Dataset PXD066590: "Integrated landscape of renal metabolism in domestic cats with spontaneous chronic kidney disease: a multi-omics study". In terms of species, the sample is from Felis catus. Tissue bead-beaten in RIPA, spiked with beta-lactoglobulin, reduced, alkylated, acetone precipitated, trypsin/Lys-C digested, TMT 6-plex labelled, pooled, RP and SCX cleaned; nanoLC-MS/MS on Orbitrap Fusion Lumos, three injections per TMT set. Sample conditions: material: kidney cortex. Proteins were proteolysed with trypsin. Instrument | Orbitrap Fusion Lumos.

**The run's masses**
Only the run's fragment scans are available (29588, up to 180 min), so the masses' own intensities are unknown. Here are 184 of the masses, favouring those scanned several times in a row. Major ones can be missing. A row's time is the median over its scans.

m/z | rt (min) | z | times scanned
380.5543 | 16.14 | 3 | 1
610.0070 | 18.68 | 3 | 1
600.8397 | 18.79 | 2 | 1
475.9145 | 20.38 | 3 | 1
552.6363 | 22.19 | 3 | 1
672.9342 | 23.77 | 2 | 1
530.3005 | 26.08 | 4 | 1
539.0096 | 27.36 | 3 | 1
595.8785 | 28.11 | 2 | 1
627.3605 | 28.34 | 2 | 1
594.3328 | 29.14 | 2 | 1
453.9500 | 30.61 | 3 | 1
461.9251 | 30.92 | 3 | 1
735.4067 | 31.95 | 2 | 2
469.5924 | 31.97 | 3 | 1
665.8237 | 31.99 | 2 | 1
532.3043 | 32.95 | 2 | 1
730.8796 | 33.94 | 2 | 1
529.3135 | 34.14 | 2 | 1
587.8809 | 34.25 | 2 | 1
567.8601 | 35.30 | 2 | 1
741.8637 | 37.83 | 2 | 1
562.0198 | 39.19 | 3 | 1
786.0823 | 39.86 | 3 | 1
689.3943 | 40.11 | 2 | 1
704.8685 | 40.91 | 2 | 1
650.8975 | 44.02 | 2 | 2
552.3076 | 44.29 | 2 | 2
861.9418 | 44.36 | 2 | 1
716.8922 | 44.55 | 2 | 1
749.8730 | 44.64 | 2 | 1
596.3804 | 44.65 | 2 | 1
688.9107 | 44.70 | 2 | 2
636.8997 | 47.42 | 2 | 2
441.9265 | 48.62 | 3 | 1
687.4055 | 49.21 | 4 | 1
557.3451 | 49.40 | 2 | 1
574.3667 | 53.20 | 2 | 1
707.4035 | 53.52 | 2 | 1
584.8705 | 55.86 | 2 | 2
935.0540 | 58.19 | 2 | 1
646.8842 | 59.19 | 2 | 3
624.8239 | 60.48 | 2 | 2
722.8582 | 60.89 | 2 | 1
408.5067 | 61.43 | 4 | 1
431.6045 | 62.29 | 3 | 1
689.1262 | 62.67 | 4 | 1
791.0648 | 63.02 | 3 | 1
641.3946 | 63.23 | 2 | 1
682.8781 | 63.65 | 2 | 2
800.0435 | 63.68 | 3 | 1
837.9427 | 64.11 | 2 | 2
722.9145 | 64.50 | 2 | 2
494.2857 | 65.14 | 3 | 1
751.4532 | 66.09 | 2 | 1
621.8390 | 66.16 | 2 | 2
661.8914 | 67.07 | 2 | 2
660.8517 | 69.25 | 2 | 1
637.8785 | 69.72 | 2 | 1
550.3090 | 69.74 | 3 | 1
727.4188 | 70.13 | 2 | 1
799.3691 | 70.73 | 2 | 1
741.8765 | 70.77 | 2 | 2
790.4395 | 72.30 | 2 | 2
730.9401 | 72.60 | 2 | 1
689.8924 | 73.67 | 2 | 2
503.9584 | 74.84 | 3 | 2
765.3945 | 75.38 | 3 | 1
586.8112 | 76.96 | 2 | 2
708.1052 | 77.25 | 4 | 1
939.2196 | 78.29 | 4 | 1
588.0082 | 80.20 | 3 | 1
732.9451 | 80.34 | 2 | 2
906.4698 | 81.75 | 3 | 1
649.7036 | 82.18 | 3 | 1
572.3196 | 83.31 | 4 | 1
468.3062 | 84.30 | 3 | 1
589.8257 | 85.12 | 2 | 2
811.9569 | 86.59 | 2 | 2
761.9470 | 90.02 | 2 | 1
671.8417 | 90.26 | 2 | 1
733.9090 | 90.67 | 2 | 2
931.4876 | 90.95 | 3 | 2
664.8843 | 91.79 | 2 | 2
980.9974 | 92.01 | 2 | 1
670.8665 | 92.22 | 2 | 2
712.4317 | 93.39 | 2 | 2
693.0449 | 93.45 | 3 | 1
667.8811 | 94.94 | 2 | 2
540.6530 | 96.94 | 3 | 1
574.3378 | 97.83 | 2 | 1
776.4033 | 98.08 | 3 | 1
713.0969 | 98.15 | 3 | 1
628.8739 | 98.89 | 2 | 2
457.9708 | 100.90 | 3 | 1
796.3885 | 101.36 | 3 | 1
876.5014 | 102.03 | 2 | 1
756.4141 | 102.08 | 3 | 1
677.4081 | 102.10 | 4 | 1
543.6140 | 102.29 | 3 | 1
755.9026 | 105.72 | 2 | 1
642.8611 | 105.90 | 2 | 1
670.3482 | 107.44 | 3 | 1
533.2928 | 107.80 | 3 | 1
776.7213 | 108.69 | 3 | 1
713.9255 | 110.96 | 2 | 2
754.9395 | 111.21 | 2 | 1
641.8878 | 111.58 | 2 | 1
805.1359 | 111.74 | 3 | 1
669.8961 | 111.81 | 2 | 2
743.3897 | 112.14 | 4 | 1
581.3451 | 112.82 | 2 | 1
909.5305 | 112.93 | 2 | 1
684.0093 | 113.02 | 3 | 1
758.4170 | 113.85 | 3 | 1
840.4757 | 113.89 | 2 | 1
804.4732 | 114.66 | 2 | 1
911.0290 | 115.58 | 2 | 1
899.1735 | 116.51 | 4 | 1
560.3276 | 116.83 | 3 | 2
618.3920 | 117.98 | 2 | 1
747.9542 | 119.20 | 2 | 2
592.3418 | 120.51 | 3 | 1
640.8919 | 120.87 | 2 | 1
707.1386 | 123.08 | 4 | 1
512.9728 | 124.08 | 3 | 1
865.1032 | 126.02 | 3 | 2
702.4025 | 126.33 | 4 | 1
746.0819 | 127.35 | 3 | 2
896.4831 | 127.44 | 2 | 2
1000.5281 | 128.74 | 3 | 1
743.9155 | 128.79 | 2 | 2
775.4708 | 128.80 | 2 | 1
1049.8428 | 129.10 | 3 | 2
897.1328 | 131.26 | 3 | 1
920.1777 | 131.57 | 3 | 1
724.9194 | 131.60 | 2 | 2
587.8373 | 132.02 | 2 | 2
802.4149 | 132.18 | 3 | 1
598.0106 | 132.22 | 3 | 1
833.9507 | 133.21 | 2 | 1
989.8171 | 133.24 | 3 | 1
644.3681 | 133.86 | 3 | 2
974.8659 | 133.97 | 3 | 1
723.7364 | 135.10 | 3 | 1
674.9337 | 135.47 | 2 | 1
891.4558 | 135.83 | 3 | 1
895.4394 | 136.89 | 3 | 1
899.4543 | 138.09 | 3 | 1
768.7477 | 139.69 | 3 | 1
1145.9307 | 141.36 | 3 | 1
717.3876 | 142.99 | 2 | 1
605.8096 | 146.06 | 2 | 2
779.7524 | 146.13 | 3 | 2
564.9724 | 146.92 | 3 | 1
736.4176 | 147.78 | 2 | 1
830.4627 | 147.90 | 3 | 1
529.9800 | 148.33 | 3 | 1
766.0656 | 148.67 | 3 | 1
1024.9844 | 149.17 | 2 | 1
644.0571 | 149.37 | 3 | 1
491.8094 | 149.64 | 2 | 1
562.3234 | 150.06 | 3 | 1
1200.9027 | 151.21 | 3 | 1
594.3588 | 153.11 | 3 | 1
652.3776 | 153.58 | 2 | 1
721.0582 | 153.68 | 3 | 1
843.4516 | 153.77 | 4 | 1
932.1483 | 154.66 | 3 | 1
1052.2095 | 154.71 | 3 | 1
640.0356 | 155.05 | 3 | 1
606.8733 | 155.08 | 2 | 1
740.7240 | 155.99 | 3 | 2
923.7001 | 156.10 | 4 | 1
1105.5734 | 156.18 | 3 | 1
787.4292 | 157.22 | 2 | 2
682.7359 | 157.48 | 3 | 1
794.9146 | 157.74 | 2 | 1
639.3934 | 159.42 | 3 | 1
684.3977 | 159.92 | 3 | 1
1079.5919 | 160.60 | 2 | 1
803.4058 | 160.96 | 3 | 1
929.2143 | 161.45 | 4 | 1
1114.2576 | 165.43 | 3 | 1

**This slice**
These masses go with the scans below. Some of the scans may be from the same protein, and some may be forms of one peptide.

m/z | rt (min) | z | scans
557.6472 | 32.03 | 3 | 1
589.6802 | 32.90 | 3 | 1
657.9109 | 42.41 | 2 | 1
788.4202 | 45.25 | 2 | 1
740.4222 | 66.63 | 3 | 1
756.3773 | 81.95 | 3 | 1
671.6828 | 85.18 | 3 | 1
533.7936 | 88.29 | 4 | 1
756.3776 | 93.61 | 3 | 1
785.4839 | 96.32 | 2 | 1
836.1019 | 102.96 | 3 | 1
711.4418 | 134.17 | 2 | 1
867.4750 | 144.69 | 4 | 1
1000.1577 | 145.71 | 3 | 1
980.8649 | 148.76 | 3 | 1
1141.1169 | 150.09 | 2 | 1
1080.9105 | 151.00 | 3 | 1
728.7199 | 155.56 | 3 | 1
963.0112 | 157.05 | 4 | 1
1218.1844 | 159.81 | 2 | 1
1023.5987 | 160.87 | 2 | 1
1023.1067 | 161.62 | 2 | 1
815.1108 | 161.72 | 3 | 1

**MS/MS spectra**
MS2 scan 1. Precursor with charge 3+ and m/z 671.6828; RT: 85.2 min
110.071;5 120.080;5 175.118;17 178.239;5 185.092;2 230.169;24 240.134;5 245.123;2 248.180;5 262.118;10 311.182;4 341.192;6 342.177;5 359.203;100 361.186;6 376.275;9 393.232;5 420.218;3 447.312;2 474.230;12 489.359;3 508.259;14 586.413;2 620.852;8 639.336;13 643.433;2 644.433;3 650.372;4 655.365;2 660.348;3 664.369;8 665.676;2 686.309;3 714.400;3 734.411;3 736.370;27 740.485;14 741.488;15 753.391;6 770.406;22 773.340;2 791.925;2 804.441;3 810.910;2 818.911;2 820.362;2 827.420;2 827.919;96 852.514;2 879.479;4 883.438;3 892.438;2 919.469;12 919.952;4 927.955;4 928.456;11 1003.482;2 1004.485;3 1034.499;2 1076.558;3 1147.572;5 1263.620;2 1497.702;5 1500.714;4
Suggested sequence: (tmt)-YDLDFK(tmt)SPDDPSR - 99%
Matched peaks:
175.118 → y1
359.203 → y3
474.230 → y4
686.309 → y6
773.340 → y7
639.336 → y9++
753.391 → y11++
810.910 → y12++
393.232 → b1
508.259 → b2
736.370 → b4
883.438 → b5
620.852 → b6++
664.369 → b7++
770.406 → b9++
827.919 → b10++
245.123 → y2-NH3
341.192 → y3-H2O
342.177 → y3-NH3
655.365 → b7-H2O++
818.911 → b10-H2O++
665.676 → parent-H2O+++
185.092 → SP internal
120.080 → immonium F
230.169 → whole tag

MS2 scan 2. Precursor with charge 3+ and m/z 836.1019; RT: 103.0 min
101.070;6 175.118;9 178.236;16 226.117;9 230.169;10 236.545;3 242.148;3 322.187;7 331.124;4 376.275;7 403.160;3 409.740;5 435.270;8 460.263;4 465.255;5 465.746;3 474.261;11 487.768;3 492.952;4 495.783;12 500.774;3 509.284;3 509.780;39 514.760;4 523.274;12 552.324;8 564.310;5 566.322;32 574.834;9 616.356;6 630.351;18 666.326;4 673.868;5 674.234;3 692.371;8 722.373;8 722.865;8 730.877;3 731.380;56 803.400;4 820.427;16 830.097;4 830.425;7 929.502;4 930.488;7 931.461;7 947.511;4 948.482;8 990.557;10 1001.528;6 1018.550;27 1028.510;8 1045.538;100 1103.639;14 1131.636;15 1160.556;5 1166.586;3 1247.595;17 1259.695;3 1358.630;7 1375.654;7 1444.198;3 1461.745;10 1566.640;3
Suggested sequence: (tmt)-VRETMTALQSDPQQQELFR - 99%
Matched peaks:
175.118 → y1
322.187 → y2
435.270 → y3
564.310 → y4
692.371 → y5
820.427 → y6
948.482 → y7
1045.538 → y8
523.274 → y8++
1160.556 → y9
1247.595 → y10
1375.654 → y11
947.511 → b6
474.261 → b6++
1018.550 → b7
509.780 → b7++
1131.636 → b8
566.322 → b8++
1259.695 → b9
630.351 → b9++
673.868 → b10++
1461.745 → b11
731.380 → b11++
1166.586 → b18++
803.400 → y6-NH3
931.461 → y7-NH3
1028.510 → y8-NH3
514.760 → y8-NH3++
1358.630 → y11-NH3
929.502 → b6-H2O
930.488 → b6-NH3
465.255 → b6-H2O++
465.746 → b6-NH3++
1001.528 → b7-NH3
500.774 → b7-H2O++
722.373 → b11-H2O++
722.865 → b11-NH3++
990.557 → a7
1103.639 → a8
830.097 → parent-H2O+++
830.425 → parent-NH3+++
226.117 → PQ internal
242.148 → LQ internal
331.124 → QSD internal
101.070 → immonium Q
230.169 → whole tag

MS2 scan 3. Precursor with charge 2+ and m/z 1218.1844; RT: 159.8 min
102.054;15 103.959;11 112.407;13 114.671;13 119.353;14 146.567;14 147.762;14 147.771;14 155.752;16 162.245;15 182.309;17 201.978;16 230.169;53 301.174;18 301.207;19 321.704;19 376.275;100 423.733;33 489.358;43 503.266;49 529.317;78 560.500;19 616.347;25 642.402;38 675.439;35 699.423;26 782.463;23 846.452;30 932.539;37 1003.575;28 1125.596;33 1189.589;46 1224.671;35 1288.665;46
Suggested sequence: no peptide assigned

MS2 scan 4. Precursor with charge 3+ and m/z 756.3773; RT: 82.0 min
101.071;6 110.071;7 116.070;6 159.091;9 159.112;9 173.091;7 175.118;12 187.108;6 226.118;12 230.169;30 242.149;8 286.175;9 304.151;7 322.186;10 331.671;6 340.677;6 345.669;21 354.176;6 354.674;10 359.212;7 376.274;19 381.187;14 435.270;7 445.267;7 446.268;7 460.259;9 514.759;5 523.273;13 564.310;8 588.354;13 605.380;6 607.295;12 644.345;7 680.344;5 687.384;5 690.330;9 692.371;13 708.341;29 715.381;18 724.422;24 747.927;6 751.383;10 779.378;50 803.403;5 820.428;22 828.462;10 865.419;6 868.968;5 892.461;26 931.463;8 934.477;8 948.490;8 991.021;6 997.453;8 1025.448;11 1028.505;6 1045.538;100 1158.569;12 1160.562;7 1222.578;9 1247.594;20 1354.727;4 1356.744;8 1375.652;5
Against scan 2, this peptide measures about 239.17 Da lighter. Shared peaks include scan 2's y5, y6, y7, y8, y8++, y9, y10 and y11. Shifted by that mass: that scan's b6 to 708.341 (b4 here), b7 to 779.378 (b5 here), b8 to 892.461 (b6 here), b11 to 1222.578 (b9 here).
Suggested sequence: (tmt)-ETM(ox)TALQSDPQQQELFR - 99%
Matched peaks:
175.118 → y1
322.186 → y2
435.270 → y3
564.310 → y4
692.371 → y5
820.428 → y6
948.490 → y7
1045.538 → y8
523.273 → y8++
1160.562 → y9
1247.594 → y10
1375.652 → y11
359.212 → b1
460.259 → b2
607.295 → b3
708.341 → b4
779.378 → b5
892.461 → b6
1222.578 → b9
803.403 → y6-NH3
931.463 → y7-NH3
1028.505 → y8-NH3
514.759 → y8-NH3++
644.345 → b4-CH4SO
690.330 → b4-H2O
715.381 → b5-CH4SO
828.462 → b6-CH4SO
680.344 → a4
751.383 → a5
173.091 → TA internal
226.118 → PQ internal
242.149 → LQ internal
286.175 → TAL internal
354.176 → PQQ internal
101.071 → immonium Q
230.169 → whole tag

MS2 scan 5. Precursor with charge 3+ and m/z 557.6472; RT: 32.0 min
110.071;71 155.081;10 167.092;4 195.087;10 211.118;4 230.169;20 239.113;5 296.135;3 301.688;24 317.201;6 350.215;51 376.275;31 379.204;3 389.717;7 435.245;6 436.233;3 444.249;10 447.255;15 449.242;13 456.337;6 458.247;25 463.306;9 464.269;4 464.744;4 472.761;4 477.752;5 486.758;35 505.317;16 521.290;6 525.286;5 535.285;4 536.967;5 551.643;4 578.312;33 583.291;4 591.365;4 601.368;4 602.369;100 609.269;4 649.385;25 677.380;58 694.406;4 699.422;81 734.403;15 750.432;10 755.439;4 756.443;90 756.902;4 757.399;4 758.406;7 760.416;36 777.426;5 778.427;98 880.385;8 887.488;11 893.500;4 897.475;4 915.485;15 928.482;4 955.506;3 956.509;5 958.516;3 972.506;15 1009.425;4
Suggested sequence: (tmt)-SFGGVTHGPPEK(tmt) - 99%
Matched peaks:
376.275 → y1
505.317 → y2
602.369 → y3
301.688 → y3++
699.422 → y4
350.215 → y4++
756.443 → y5
893.500 → y6
447.255 → y6++
317.201 → b1
464.269 → b2
521.290 → b3
578.312 → b4
677.380 → b5
778.427 → b6
915.485 → b7
458.247 → b7++
972.506 → b8
486.758 → b8++
535.285 → b9++
760.416 → b6-H2O
897.475 → b7-H2O
449.242 → b7-H2O++
477.752 → b8-H2O++
649.385 → a5
750.432 → a6
887.488 → a7
551.643 → parent-H2O+++
155.081 → GP internal
167.092 → HG-CO internal
195.087 → HG internal
211.118 → TH-CO internal
239.113 → TH internal
296.135 → THG internal
110.071 → immonium H
230.169 → whole tag

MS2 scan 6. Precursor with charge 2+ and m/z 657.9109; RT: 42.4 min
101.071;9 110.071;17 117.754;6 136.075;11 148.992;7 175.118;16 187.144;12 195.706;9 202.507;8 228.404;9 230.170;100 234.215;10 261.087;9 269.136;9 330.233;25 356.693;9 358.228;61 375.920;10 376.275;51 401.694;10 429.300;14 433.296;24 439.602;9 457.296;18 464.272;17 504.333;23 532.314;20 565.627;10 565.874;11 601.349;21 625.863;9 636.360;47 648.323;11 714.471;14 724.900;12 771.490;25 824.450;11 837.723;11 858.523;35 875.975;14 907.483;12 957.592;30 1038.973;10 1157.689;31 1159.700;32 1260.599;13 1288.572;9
Suggested sequence: (tmt)-QVSGPLAGK(tmt) - 99%
Matched peaks:
376.275 → y1
433.296 → y2
504.333 → y3
714.471 → y5
771.490 → y6
858.523 → y7
957.592 → y8
358.228 → b1
457.296 → b2
601.349 → b4
330.233 → a1
429.300 → a2
101.071 → immonium Q
230.170 → whole tag

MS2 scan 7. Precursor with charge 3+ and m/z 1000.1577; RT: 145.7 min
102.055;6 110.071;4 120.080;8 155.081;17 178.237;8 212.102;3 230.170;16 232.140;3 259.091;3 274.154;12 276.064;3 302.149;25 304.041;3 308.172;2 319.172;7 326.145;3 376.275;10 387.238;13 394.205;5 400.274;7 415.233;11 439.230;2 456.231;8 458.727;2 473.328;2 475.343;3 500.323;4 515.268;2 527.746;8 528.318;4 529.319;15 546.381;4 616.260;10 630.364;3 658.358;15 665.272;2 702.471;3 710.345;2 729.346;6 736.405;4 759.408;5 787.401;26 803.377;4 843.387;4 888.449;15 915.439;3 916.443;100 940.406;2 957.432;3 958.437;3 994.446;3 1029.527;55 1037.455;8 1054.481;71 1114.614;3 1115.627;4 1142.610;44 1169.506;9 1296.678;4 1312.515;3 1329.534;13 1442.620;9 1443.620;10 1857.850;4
Suggested sequence: (tmt)-GIEEEEILPGFILC(cam)DPNNLC(cam)HSGR - 99%
Matched peaks:
232.140 → y2
319.172 → y3
456.231 → y4
616.260 → y5
729.346 → y6
843.387 → y7
957.432 → y8
1054.481 → y9
527.746 → y9++
1169.506 → y10
1329.534 → y11
665.272 → y11++
1442.620 → y12
400.274 → b2
529.319 → b3
658.358 → b4
787.401 → b5
916.443 → b6
1029.527 → b7
1142.610 → b8
1296.678 → b10
940.406 → y8-NH3
1037.455 → y9-NH3
1312.515 → y11-NH3
630.364 → a4
759.408 → a5
888.449 → a6
1114.614 → a8
155.081 → PG internal
212.102 → PN internal
259.091 → EE internal
276.064 → C(cam)D internal
302.149 → PGF internal
326.145 → PNN internal
415.233 → LPGF internal
439.230 → PNNL internal
528.318 → PGFIL internal
102.055 → immonium E
110.071 → immonium H
120.080 → immonium F
230.170 → whole tag
958.437 → y8 M+1
1115.627 → a8 M+1
1443.620 → y12 M+1

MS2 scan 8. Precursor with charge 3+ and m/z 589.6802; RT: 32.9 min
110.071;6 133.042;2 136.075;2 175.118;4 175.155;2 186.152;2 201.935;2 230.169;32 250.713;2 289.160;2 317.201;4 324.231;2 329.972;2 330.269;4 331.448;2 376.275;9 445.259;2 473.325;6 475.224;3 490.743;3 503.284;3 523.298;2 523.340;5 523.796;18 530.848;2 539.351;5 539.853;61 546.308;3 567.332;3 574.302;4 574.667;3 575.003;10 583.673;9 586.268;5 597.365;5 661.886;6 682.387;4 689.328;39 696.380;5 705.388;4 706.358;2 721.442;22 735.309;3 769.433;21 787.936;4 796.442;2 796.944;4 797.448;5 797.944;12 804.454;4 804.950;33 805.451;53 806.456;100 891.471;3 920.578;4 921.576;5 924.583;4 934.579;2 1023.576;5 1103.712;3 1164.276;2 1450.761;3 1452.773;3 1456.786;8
Suggested sequence: (tmt)-SQEDK(tmt)PTFK(tmt) - 99%
Matched peaks:
376.275 → y1
523.340 → y2
721.442 → y4
539.853 → y5++
597.365 → y6++
661.886 → y7++
317.201 → b1
445.259 → b2
574.302 → b3
689.328 → b4
523.796 → b5++
696.380 → b8++
530.848 → y5-H2O++
546.308 → a3
583.673 → parent-H2O+++
230.169 → whole tag

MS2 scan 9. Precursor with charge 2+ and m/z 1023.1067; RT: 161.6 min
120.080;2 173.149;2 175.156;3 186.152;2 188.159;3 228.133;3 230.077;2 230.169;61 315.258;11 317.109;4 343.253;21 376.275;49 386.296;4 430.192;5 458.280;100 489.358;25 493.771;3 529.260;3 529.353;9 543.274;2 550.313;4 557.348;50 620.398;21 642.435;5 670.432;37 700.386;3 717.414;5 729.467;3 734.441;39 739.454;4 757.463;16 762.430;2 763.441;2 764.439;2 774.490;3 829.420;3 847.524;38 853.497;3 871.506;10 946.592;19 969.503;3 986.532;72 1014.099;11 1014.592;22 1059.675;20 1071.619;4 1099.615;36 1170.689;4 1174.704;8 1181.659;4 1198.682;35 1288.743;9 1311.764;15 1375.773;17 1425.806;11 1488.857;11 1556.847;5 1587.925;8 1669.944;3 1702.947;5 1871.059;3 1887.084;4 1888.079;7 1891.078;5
Suggested sequence: (tmt)-LDVLSNDLVINMLK(tmt) - 99%
Matched peaks:
376.275 → y1
489.358 → y2
620.398 → y3
734.441 → y4
847.524 → y5
946.592 → y6
1059.675 → y7
1174.704 → y8
1288.743 → y9
1375.773 → y10
1488.857 → y11
1587.925 → y12
1702.947 → y13
343.253 → b1
458.280 → b2
557.348 → b3
670.432 → b4
757.463 → b5
871.506 → b6
986.532 → b7
1099.615 → b8
1198.682 → b9
1311.764 → b10
1425.806 → b11
1556.847 → b12
1669.944 → b13
717.414 → y4-NH3
739.454 → b5-H2O
853.497 → b6-H2O
969.503 → b7-NH3
1181.659 → b9-NH3
315.258 → a1
529.353 → a3
642.435 → a4
729.467 → a5
1071.619 → a8
1170.689 → a9
1014.099 → parent-H2O++
1014.592 → parent-NH3++
228.133 → IN internal
230.077 → ND internal
317.109 → SND internal
430.192 → LSND internal
230.169 → whole tag

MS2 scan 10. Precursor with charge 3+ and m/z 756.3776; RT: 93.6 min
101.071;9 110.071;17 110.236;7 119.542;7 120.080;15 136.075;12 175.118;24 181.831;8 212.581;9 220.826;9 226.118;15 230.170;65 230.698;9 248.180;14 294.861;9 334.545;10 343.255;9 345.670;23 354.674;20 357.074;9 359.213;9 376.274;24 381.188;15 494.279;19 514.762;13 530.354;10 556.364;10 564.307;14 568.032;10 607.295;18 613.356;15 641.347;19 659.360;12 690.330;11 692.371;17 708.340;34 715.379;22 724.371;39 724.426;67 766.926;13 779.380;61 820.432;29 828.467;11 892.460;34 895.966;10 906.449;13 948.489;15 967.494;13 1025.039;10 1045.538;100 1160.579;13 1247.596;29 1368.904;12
Same precursor as scan 4, but 12 min later. Recurring here: scan 4's y1, y4, y5, y6, y7, y8, y9 and y10.
Suggested sequence: (tmt)-ETM(ox)TALQSDPQQQELFR - 99%
Matched peaks:
175.118 → y1
564.307 → y4
692.371 → y5
820.432 → y6
948.489 → y7
1045.538 → y8
1160.579 → y9
1247.596 → y10
359.213 → b1
607.295 → b3
708.340 → b4
779.380 → b5
892.460 → b6
514.762 → y8-NH3++
690.330 → b4-H2O
715.379 → b5-CH4SO
828.467 → b6-CH4SO
226.118 → PQ internal
101.071 → immonium Q
120.080 → immonium F
230.170 → whole tag

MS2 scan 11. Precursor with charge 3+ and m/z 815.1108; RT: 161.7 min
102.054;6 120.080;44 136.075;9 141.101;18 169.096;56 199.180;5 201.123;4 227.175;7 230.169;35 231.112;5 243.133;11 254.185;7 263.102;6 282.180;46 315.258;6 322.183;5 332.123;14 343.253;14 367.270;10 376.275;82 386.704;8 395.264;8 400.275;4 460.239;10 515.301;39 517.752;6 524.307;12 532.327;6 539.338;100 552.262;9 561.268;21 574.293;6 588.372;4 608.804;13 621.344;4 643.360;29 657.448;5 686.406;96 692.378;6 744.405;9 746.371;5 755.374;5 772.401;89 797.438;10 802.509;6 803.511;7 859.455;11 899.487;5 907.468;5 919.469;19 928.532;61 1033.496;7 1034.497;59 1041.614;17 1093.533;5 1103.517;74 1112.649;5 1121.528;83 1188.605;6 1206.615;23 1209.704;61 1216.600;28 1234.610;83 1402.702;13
Suggested sequence: (tmt)-IGDQEFDSLPALLEFYK(tmt) - 99%
Matched peaks:
376.275 → y1
539.338 → y2
686.406 → y3
928.532 → y5
1041.614 → y6
1112.649 → y7
1209.704 → y8
343.253 → b1
400.275 → b2
515.301 → b3
643.360 → b4
772.401 → b5
919.469 → b6
1034.497 → b7
1121.528 → b8
1234.610 → b9
1402.702 → b11
797.438 → y4-H2O
755.374 → b5-NH3
1103.517 → b8-H2O
1216.600 → b9-H2O
315.258 → a1
744.405 → a5
1093.533 → a8
1206.615 → a9
141.101 → PA-CO internal
169.096 → PA internal
199.180 → LL-CO internal
201.123 → SL internal
227.175 → LL internal
243.133 → LE internal
263.102 → FD internal
282.180 → LPA internal
395.264 → LPAL internal
524.307 → PALLE internal
102.054 → immonium E
120.080 → immonium F
136.075 → immonium Y
230.169 → whole tag

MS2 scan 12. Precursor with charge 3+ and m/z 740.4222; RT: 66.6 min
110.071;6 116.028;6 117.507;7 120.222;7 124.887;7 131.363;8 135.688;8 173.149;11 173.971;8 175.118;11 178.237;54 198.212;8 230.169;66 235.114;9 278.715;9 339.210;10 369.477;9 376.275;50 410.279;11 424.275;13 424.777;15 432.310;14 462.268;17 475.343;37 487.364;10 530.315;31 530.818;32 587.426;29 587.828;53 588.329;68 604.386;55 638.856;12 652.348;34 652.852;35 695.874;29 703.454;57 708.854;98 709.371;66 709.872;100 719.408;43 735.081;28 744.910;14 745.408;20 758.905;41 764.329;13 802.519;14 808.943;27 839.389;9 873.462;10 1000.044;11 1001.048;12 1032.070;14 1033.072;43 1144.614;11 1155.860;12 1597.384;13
Suggested sequence: (tmt)-K(tmt)PYPDDENVVEVK(tmt) - 99%
Matched peaks:
376.275 → y1
475.343 → y2
604.386 → y3
703.454 → y4
802.519 → y5
587.426 → b1
424.275 → b3++
530.315 → b5++
587.828 → b6++
652.348 → b7++
709.371 → b8++
758.905 → b9++
230.169 → whole tag
530.818 → b5++ M+1
588.329 → b6++ M+1
652.852 → b7++ M+1
709.872 → b8++ M+1

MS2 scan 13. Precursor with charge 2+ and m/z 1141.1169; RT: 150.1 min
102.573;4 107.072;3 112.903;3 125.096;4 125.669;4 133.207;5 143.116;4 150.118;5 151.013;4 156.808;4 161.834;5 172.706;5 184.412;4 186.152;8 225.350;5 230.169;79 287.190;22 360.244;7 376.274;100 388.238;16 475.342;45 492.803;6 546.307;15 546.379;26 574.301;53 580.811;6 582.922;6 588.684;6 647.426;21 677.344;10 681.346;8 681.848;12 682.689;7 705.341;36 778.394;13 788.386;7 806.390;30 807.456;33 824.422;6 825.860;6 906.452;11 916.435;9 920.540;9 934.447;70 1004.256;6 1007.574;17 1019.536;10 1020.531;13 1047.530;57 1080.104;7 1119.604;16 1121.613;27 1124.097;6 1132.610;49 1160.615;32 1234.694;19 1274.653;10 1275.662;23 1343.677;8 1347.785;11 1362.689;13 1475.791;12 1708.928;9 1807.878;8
Suggested sequence: (tmt)-GTGEMTQLLNSLC(cam)TAVK(tmt) - 99%
Matched peaks:
376.274 → y1
475.342 → y2
546.379 → y3
647.426 → y4
807.456 → y5
920.540 → y6
1007.574 → y7
1121.613 → y8
1234.694 → y9
1347.785 → y10
287.190 → b1
388.238 → b2
574.301 → b4
705.341 → b5
806.390 → b6
934.447 → b7
1047.530 → b8
1160.615 → b9
1274.653 → b10
916.435 → b7-H2O
1343.677 → b11-H2O
360.244 → a2
546.307 → a4
677.344 → a5
778.394 → a6
906.452 → a7
1019.536 → a8
1132.610 → parent-NH3++
230.169 → whole tag
1020.531 → a8 M+1

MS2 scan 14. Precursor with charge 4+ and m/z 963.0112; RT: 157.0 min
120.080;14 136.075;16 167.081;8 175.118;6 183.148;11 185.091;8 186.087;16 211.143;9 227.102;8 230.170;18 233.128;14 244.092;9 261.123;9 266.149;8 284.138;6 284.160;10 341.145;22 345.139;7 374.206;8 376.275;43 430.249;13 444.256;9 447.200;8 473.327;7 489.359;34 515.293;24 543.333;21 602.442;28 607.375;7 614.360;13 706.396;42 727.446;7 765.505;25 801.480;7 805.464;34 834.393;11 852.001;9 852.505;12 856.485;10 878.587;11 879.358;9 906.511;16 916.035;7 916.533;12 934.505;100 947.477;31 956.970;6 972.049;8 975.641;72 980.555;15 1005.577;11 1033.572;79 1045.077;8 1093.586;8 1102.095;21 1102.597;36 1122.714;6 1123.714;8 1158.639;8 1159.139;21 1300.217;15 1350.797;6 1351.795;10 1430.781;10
Suggested sequence: GQLTTDQVFPYPSVLNEEQTQFLK(tmt)ELVGPVSR - 90%
Matched peaks:
175.118 → y1
515.293 → y5
614.360 → y6
727.446 → y7
856.485 → y8
607.375 → y9++
801.480 → y12++
852.001 → y13++
916.035 → y14++
980.555 → y15++
1045.077 → y16++
1102.095 → y17++
1158.639 → y18++
1300.217 → y21++
186.087 → b2
972.049 → y15-NH3++
1093.586 → y17-NH3++
120.080 → immonium F
136.075 → immonium Y
230.170 → whole tag
852.505 → y13++ M+1
916.533 → y14++ M+1
1102.597 → y17++ M+1
1159.139 → y18++ M+1

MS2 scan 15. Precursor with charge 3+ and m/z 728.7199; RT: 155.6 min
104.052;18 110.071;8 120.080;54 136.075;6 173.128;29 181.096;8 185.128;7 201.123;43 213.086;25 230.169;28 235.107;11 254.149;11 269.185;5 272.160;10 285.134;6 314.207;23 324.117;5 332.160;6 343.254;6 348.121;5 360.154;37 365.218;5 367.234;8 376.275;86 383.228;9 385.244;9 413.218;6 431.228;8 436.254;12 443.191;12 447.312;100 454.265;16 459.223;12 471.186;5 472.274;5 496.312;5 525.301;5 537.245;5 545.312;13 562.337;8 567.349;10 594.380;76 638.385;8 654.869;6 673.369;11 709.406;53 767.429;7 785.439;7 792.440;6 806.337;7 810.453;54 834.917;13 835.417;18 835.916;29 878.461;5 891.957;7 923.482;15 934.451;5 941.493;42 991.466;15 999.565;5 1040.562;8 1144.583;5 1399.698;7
Suggested sequence: SLLASLAEPDFVMTDFAK(tmt) - 99%
Matched peaks:
376.275 → y1
447.312 → y2
594.380 → y3
709.406 → y4
810.453 → y5
941.493 → y6
1040.562 → y7
1399.698 → y10
201.123 → b2
314.207 → b3
385.244 → b4
472.274 → b5
785.439 → b8
1144.583 → b11
792.440 → y5-H2O
923.482 → y6-H2O
367.234 → b4-H2O
454.265 → b5-H2O
567.349 → b6-H2O
638.385 → b7-H2O
767.429 → b8-H2O
173.128 → a2
185.128 → LA internal
213.086 → PD internal
254.149 → LAS-H2O internal
272.160 → LAS internal
332.160 → VMT internal
348.121 → MTD internal
360.154 → PDF internal
459.223 → PDFV internal
104.052 → immonium M
120.080 → immonium F
230.169 → whole tag

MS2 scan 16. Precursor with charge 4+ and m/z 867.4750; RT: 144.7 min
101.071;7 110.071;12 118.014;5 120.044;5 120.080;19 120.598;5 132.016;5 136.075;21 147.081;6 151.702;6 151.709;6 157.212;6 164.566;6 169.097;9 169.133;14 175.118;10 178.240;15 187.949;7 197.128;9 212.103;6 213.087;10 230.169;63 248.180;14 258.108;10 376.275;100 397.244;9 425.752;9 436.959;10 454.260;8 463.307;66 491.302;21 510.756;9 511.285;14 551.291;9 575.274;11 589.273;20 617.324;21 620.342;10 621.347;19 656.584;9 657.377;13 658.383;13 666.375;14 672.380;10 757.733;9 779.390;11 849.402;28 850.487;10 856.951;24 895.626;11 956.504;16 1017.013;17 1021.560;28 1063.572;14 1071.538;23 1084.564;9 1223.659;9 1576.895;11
Suggested sequence: (tmt)-HIADLAGNPDLVLPVPAFNVIN(deam)GGSHAGNK(tmt) - 65%; (tmt)-HIADLAGNPDLVLPVPAFNVINGGSHAGN(deam)K(tmt) - 25%
Matched peaks (top candidate):
376.275 → y1
956.504 → y8
1071.538 → y9
856.951 → y15++
1223.659 → y22++
666.375 → b4
850.487 → b6
425.752 → b6++
454.260 → b7++
1021.560 → b8
511.285 → b8++
617.324 → b10++
551.291 → b9-NH3++
110.071 → immonium H
120.080 → immonium F
230.169 → whole tag

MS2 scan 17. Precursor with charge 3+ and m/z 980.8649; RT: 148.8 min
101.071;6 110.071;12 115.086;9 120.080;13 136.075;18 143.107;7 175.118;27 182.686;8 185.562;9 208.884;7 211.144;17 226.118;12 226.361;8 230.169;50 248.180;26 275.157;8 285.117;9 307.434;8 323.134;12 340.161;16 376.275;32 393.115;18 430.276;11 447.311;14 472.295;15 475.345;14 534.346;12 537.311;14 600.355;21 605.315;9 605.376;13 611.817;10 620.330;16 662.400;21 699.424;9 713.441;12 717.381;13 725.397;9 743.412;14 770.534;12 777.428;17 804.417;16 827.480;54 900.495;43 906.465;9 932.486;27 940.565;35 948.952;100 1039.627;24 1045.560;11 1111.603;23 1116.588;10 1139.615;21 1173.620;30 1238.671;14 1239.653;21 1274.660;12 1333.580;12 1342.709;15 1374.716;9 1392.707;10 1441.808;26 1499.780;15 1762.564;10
Suggested sequence: (tmt)-LEQLNLVSLSDPQTGALQSASEVGVR - 99%
Matched peaks:
175.118 → y1
430.276 → y4
717.381 → y7
804.417 → y8
932.486 → y9
1045.560 → y10
1116.588 → y11
1173.620 → y12
1274.660 → y13
1499.780 → y15
472.295 → b2
600.355 → b3
713.441 → b4
827.480 → b5
940.565 → b6
1039.627 → b7
1441.808 → b11
101.071 → immonium Q
230.169 → whole tag

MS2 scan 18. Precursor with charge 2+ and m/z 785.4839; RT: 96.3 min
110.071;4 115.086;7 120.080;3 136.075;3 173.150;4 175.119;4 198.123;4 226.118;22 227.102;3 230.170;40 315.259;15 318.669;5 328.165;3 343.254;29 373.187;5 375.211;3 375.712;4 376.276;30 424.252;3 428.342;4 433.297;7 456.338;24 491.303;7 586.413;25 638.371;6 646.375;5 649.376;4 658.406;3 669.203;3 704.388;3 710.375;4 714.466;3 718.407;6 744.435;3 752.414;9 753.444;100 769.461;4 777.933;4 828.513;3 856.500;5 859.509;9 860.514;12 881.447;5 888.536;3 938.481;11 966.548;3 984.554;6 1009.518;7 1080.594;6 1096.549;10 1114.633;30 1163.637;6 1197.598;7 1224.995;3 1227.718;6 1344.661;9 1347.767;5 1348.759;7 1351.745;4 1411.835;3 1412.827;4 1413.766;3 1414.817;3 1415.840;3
Suggested sequence: (tmt)-LLPESSQPLK(tmt) - 99%
Matched peaks:
376.276 → y1
586.413 → y3
714.466 → y4
888.536 → y6
1114.633 → y8
1227.718 → y9
343.254 → b1
456.338 → b2
769.461 → b5
856.500 → b6
984.554 → b7
966.548 → b7-H2O
315.259 → a1
428.342 → a2
230.170 → whole tag

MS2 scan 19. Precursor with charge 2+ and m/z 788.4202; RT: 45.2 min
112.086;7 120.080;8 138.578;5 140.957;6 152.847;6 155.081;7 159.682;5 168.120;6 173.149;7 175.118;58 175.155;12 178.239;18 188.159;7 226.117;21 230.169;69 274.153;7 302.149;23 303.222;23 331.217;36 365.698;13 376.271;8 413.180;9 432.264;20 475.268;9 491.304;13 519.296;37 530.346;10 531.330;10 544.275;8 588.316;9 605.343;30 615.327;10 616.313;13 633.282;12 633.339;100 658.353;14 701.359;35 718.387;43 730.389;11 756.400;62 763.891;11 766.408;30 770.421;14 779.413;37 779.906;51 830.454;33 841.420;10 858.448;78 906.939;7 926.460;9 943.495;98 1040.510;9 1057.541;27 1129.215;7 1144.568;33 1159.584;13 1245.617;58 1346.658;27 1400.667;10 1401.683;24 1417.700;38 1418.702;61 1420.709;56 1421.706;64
Suggested sequence: (tmt)-TTSNPQPGFLER - 99%
Matched peaks:
175.118 → y1
718.387 → y6
943.495 → y8
1057.541 → y9
1144.568 → y10
1245.617 → y11
331.217 → b1
432.264 → b2
519.296 → b3
633.339 → b4
730.389 → b5
858.448 → b6
1159.584 → b9
701.359 → y6-NH3
926.460 → y8-NH3
1040.510 → y9-NH3
615.327 → b4-H2O
616.313 → b4-NH3
841.420 → b6-NH3
303.222 → a1
491.304 → a3
605.343 → a4
830.454 → a6
779.413 → parent-H2O++
779.906 → parent-NH3++
155.081 → PG internal
226.117 → PQ internal
302.149 → PGF internal
544.275 → PGFLE internal
112.086 → immonium R-NH3
120.080 → immonium F
230.169 → whole tag

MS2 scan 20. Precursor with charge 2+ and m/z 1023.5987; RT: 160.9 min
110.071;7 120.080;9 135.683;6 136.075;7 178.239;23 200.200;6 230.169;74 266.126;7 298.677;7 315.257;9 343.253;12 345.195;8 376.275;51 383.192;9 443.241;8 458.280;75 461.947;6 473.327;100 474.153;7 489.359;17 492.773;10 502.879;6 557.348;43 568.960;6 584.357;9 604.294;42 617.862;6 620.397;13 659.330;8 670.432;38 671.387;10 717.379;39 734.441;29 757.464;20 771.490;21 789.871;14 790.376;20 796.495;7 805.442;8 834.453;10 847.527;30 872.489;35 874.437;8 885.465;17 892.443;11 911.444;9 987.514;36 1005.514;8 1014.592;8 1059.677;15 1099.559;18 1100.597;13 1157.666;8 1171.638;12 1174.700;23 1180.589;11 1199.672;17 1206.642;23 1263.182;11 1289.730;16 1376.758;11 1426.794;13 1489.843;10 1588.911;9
Against scan 9, the neutral mass is about 0.98 Da heavier. Recurring here: scan 9's b5, y1, y2, y3, y4, y5, y7 and y8. Shifted by that mass: scan 9's b6 to 872.489, b7 to 987.514, b8 to 1100.597, b9 to 1199.672, b11 to 1426.794.
Suggested sequence: (tmt)-LDVLSN(deam)DLVINMLK(tmt) - 99%
Matched peaks:
376.275 → y1
489.359 → y2
620.397 → y3
734.441 → y4
847.527 → y5
1059.677 → y7
1174.700 → y8
1289.730 → y9
1376.758 → y10
1489.843 → y11
1588.911 → y12
343.253 → b1
458.280 → b2
557.348 → b3
670.432 → b4
757.464 → b5
872.489 → b6
987.514 → b7
1100.597 → b8
1199.672 → b9
1426.794 → b11
1157.666 → y8-NH3
315.257 → a1
1014.592 → parent-H2O++
230.169 → whole tag

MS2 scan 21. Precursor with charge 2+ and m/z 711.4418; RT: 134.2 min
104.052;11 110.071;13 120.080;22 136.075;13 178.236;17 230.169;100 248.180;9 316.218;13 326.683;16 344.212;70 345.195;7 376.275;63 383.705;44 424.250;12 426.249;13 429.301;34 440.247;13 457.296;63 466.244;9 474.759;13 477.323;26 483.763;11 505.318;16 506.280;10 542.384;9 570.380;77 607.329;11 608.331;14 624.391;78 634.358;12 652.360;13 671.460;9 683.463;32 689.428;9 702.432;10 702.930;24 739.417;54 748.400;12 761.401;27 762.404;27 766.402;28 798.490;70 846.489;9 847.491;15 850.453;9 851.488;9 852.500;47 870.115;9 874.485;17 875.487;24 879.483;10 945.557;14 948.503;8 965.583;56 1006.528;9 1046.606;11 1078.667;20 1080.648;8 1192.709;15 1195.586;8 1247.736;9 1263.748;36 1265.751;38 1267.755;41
Suggested sequence: (tmt)-NILIDFTK(tmt) - 99%
Matched peaks:
376.275 → y1
477.323 → y2
624.391 → y3
739.417 → y4
852.500 → y5
965.583 → y6
1078.667 → y7
344.212 → b1
457.296 → b2
570.380 → b3
683.463 → b4
798.490 → b5
945.557 → b6
1046.606 → b7
316.218 → a1
429.301 → a2
542.384 → a3
702.432 → parent-H2O++
702.930 → parent-NH3++
120.080 → immonium F
230.169 → whole tag
Probable second peptide in the scan: (tmt)-FETPGIMQFTNEEK(tmt), charge 3, m/z 710.37; its peaks: y2 505.318, b2 506.280, b3 607.329, y3 634.358, y4 748.400, b5 761.401, b6 874.485

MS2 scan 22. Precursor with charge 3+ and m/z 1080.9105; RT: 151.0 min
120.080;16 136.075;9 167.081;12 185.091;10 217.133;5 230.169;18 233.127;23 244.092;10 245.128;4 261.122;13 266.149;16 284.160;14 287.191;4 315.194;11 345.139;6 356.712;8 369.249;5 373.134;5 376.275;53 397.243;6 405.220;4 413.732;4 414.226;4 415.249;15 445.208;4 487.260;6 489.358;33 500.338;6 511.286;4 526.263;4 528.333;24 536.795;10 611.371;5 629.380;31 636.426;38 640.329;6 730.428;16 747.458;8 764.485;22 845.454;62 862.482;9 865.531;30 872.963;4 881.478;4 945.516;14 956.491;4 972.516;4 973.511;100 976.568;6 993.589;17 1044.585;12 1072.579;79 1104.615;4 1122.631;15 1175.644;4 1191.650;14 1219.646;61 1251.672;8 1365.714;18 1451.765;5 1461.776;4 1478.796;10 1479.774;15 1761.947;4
Suggested sequence: (tmt)-GQLTTDQVFPYPSVLNEEQTQFLK(tmt) - 99%
Matched peaks:
376.275 → y1
489.358 → y2
636.426 → y3
764.485 → y4
865.531 → y5
993.589 → y6
1122.631 → y7
1251.672 → y8
1365.714 → y9
1478.796 → y10
1761.947 → y13
881.478 → y13++
287.191 → b1
415.249 → b2
528.333 → b3
629.380 → b4
730.428 → b5
845.454 → b6
973.511 → b7
1072.579 → b8
1219.646 → b9
1479.774 → b11
747.458 → y4-NH3
976.568 → y6-NH3
1104.615 → y7-H2O
872.963 → y13-NH3++
611.371 → b4-H2O
956.491 → b7-NH3
500.338 → a3
945.516 → a7
1044.585 → a8
1191.650 → a9
1451.765 → a11
167.081 → PS-H2O internal
185.091 → PS internal
217.133 → FP-CO internal
233.127 → PY-CO internal
244.092 → DQ internal
245.128 → FP internal
261.122 → PY internal
266.149 → PSV-H2O internal
284.160 → PSV internal
345.139 → TDQ internal
373.134 → NEE internal
397.243 → PSVL internal
445.208 → PYPS internal
511.286 → PSVLN internal
640.329 → PSVLNE internal
120.080 → immonium F
136.075 → immonium Y
230.169 → whole tag

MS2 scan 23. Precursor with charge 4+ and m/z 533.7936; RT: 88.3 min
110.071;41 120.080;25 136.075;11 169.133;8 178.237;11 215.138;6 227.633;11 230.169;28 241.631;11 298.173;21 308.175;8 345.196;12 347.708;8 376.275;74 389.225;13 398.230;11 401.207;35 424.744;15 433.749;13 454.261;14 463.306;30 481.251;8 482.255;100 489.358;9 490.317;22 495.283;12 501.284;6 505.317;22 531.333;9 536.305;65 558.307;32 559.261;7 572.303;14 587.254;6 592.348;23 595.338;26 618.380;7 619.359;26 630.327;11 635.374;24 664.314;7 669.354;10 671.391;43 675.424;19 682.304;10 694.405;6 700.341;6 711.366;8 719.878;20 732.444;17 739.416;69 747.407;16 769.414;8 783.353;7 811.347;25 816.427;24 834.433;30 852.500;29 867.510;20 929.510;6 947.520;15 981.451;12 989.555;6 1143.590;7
Suggested sequence: (tmt)-DHLVTAYNHLFESK(tmt) - 99%
Matched peaks:
376.275 → y1
463.306 → y2
592.348 → y3
739.416 → y4
852.500 → y5
989.555 → y6
495.283 → y6++
669.354 → y9++
719.878 → y10++
769.414 → y11++
345.196 → b1
482.255 → b2
241.631 → b2++
595.338 → b3
298.173 → b3++
694.405 → b4
347.708 → b4++
398.230 → b5++
433.749 → b6++
1143.590 → b8
572.303 → b8++
711.366 → y10-NH3++
389.225 → b5-H2O++
424.744 → b6-H2O++
454.261 → a2
110.071 → immonium H
120.080 → immonium F
136.075 → immonium Y
230.169 → whole tag

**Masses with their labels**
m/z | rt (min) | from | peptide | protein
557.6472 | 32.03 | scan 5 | (tmt)-SFGGVTHGPPEK(tmt) | ACADVL
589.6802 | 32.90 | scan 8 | (tmt)-SQEDK(tmt)PTFK(tmt) | CALD1
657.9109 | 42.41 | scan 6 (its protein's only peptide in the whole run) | (tmt)-QVSGPLAGK(tmt) | SHBG (rests on one peptide)
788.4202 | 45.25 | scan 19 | (tmt)-TTSNPQPGFLER | TMEM43
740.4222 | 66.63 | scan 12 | (tmt)-K(tmt)PYPDDENVVEVK(tmt) | NPEPPS
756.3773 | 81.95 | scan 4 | (tmt)-ETM(ox)TALQSDPQQQELFR | ACADVL
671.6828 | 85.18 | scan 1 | (tmt)-YDLDFK(tmt)SPDDPSR | ENO1
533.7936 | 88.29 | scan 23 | (tmt)-DHLVTAYNHLFESK(tmt) | FKBP3
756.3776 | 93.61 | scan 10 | (tmt)-ETM(ox)TALQSDPQQQELFR | ACADVL
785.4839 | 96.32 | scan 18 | (tmt)-LLPESSQPLK(tmt) | TMX1
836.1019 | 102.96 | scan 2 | (tmt)-VRETMTALQSDPQQQELFR | ACADVL
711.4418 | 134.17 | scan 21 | (tmt)-NILIDFTK(tmt) | HK1
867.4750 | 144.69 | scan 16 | (tmt)-HIADLAGNPDLVLPVPAFNVIN(deam)GGSHAGNK(tmt) (site uncertain) | a variant or close relative of ENO1
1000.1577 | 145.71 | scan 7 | (tmt)-GIEEEEILPGFILC(cam)DPNNLC(cam)HSGR | GSPT1
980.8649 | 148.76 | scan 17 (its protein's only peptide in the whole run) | (tmt)-LEQLNLVSLSDPQTGALQSASEVGVR | HAVCR1 (rests on one peptide)
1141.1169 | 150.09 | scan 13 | (tmt)-GTGEMTQLLNSLC(cam)TAVK(tmt) | FBP1
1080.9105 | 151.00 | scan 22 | (tmt)-GQLTTDQVFPYPSVLNEEQTQFLK(tmt) | ACADVL
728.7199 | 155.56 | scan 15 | SLLASLAEPDFVMTDFAK(tmt) | UBA1
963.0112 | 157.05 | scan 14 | GQLTTDQVFPYPSVLNEEQTQFLK(tmt)ELVGPVSR | ACADVL
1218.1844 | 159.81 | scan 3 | not assigned | -
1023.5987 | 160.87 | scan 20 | (tmt)-LDVLSN(deam)DLVINMLK(tmt) | FBP1
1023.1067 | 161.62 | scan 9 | (tmt)-LDVLSNDLVINMLK(tmt) | FBP1
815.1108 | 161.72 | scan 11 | (tmt)-IGDQEFDSLPALLEFYK(tmt) | CRK

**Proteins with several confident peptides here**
- Scans 1 and 16: 2 peptides of phosphopyruvate hydratase (ENO1, A0ABI8AHC4) or of its close relatives.
- Scans 2, 4, 5, 10, 14 and 22: 5 peptides of Very long-chain specific acyl-CoA dehydrogenase, mitochondrial (ACADVL, A0ABI7XMS7). These scans cover residues 80-111, 287-298 and 614-632 of its 655 residues.
- Scans 9, 13 and 20: 2 peptides of Fructose-1,6-bisphosphatase 1 (FBP1, A0ABI7WF20). These scans cover residues 27-43 and 74-87 of its 338 residues.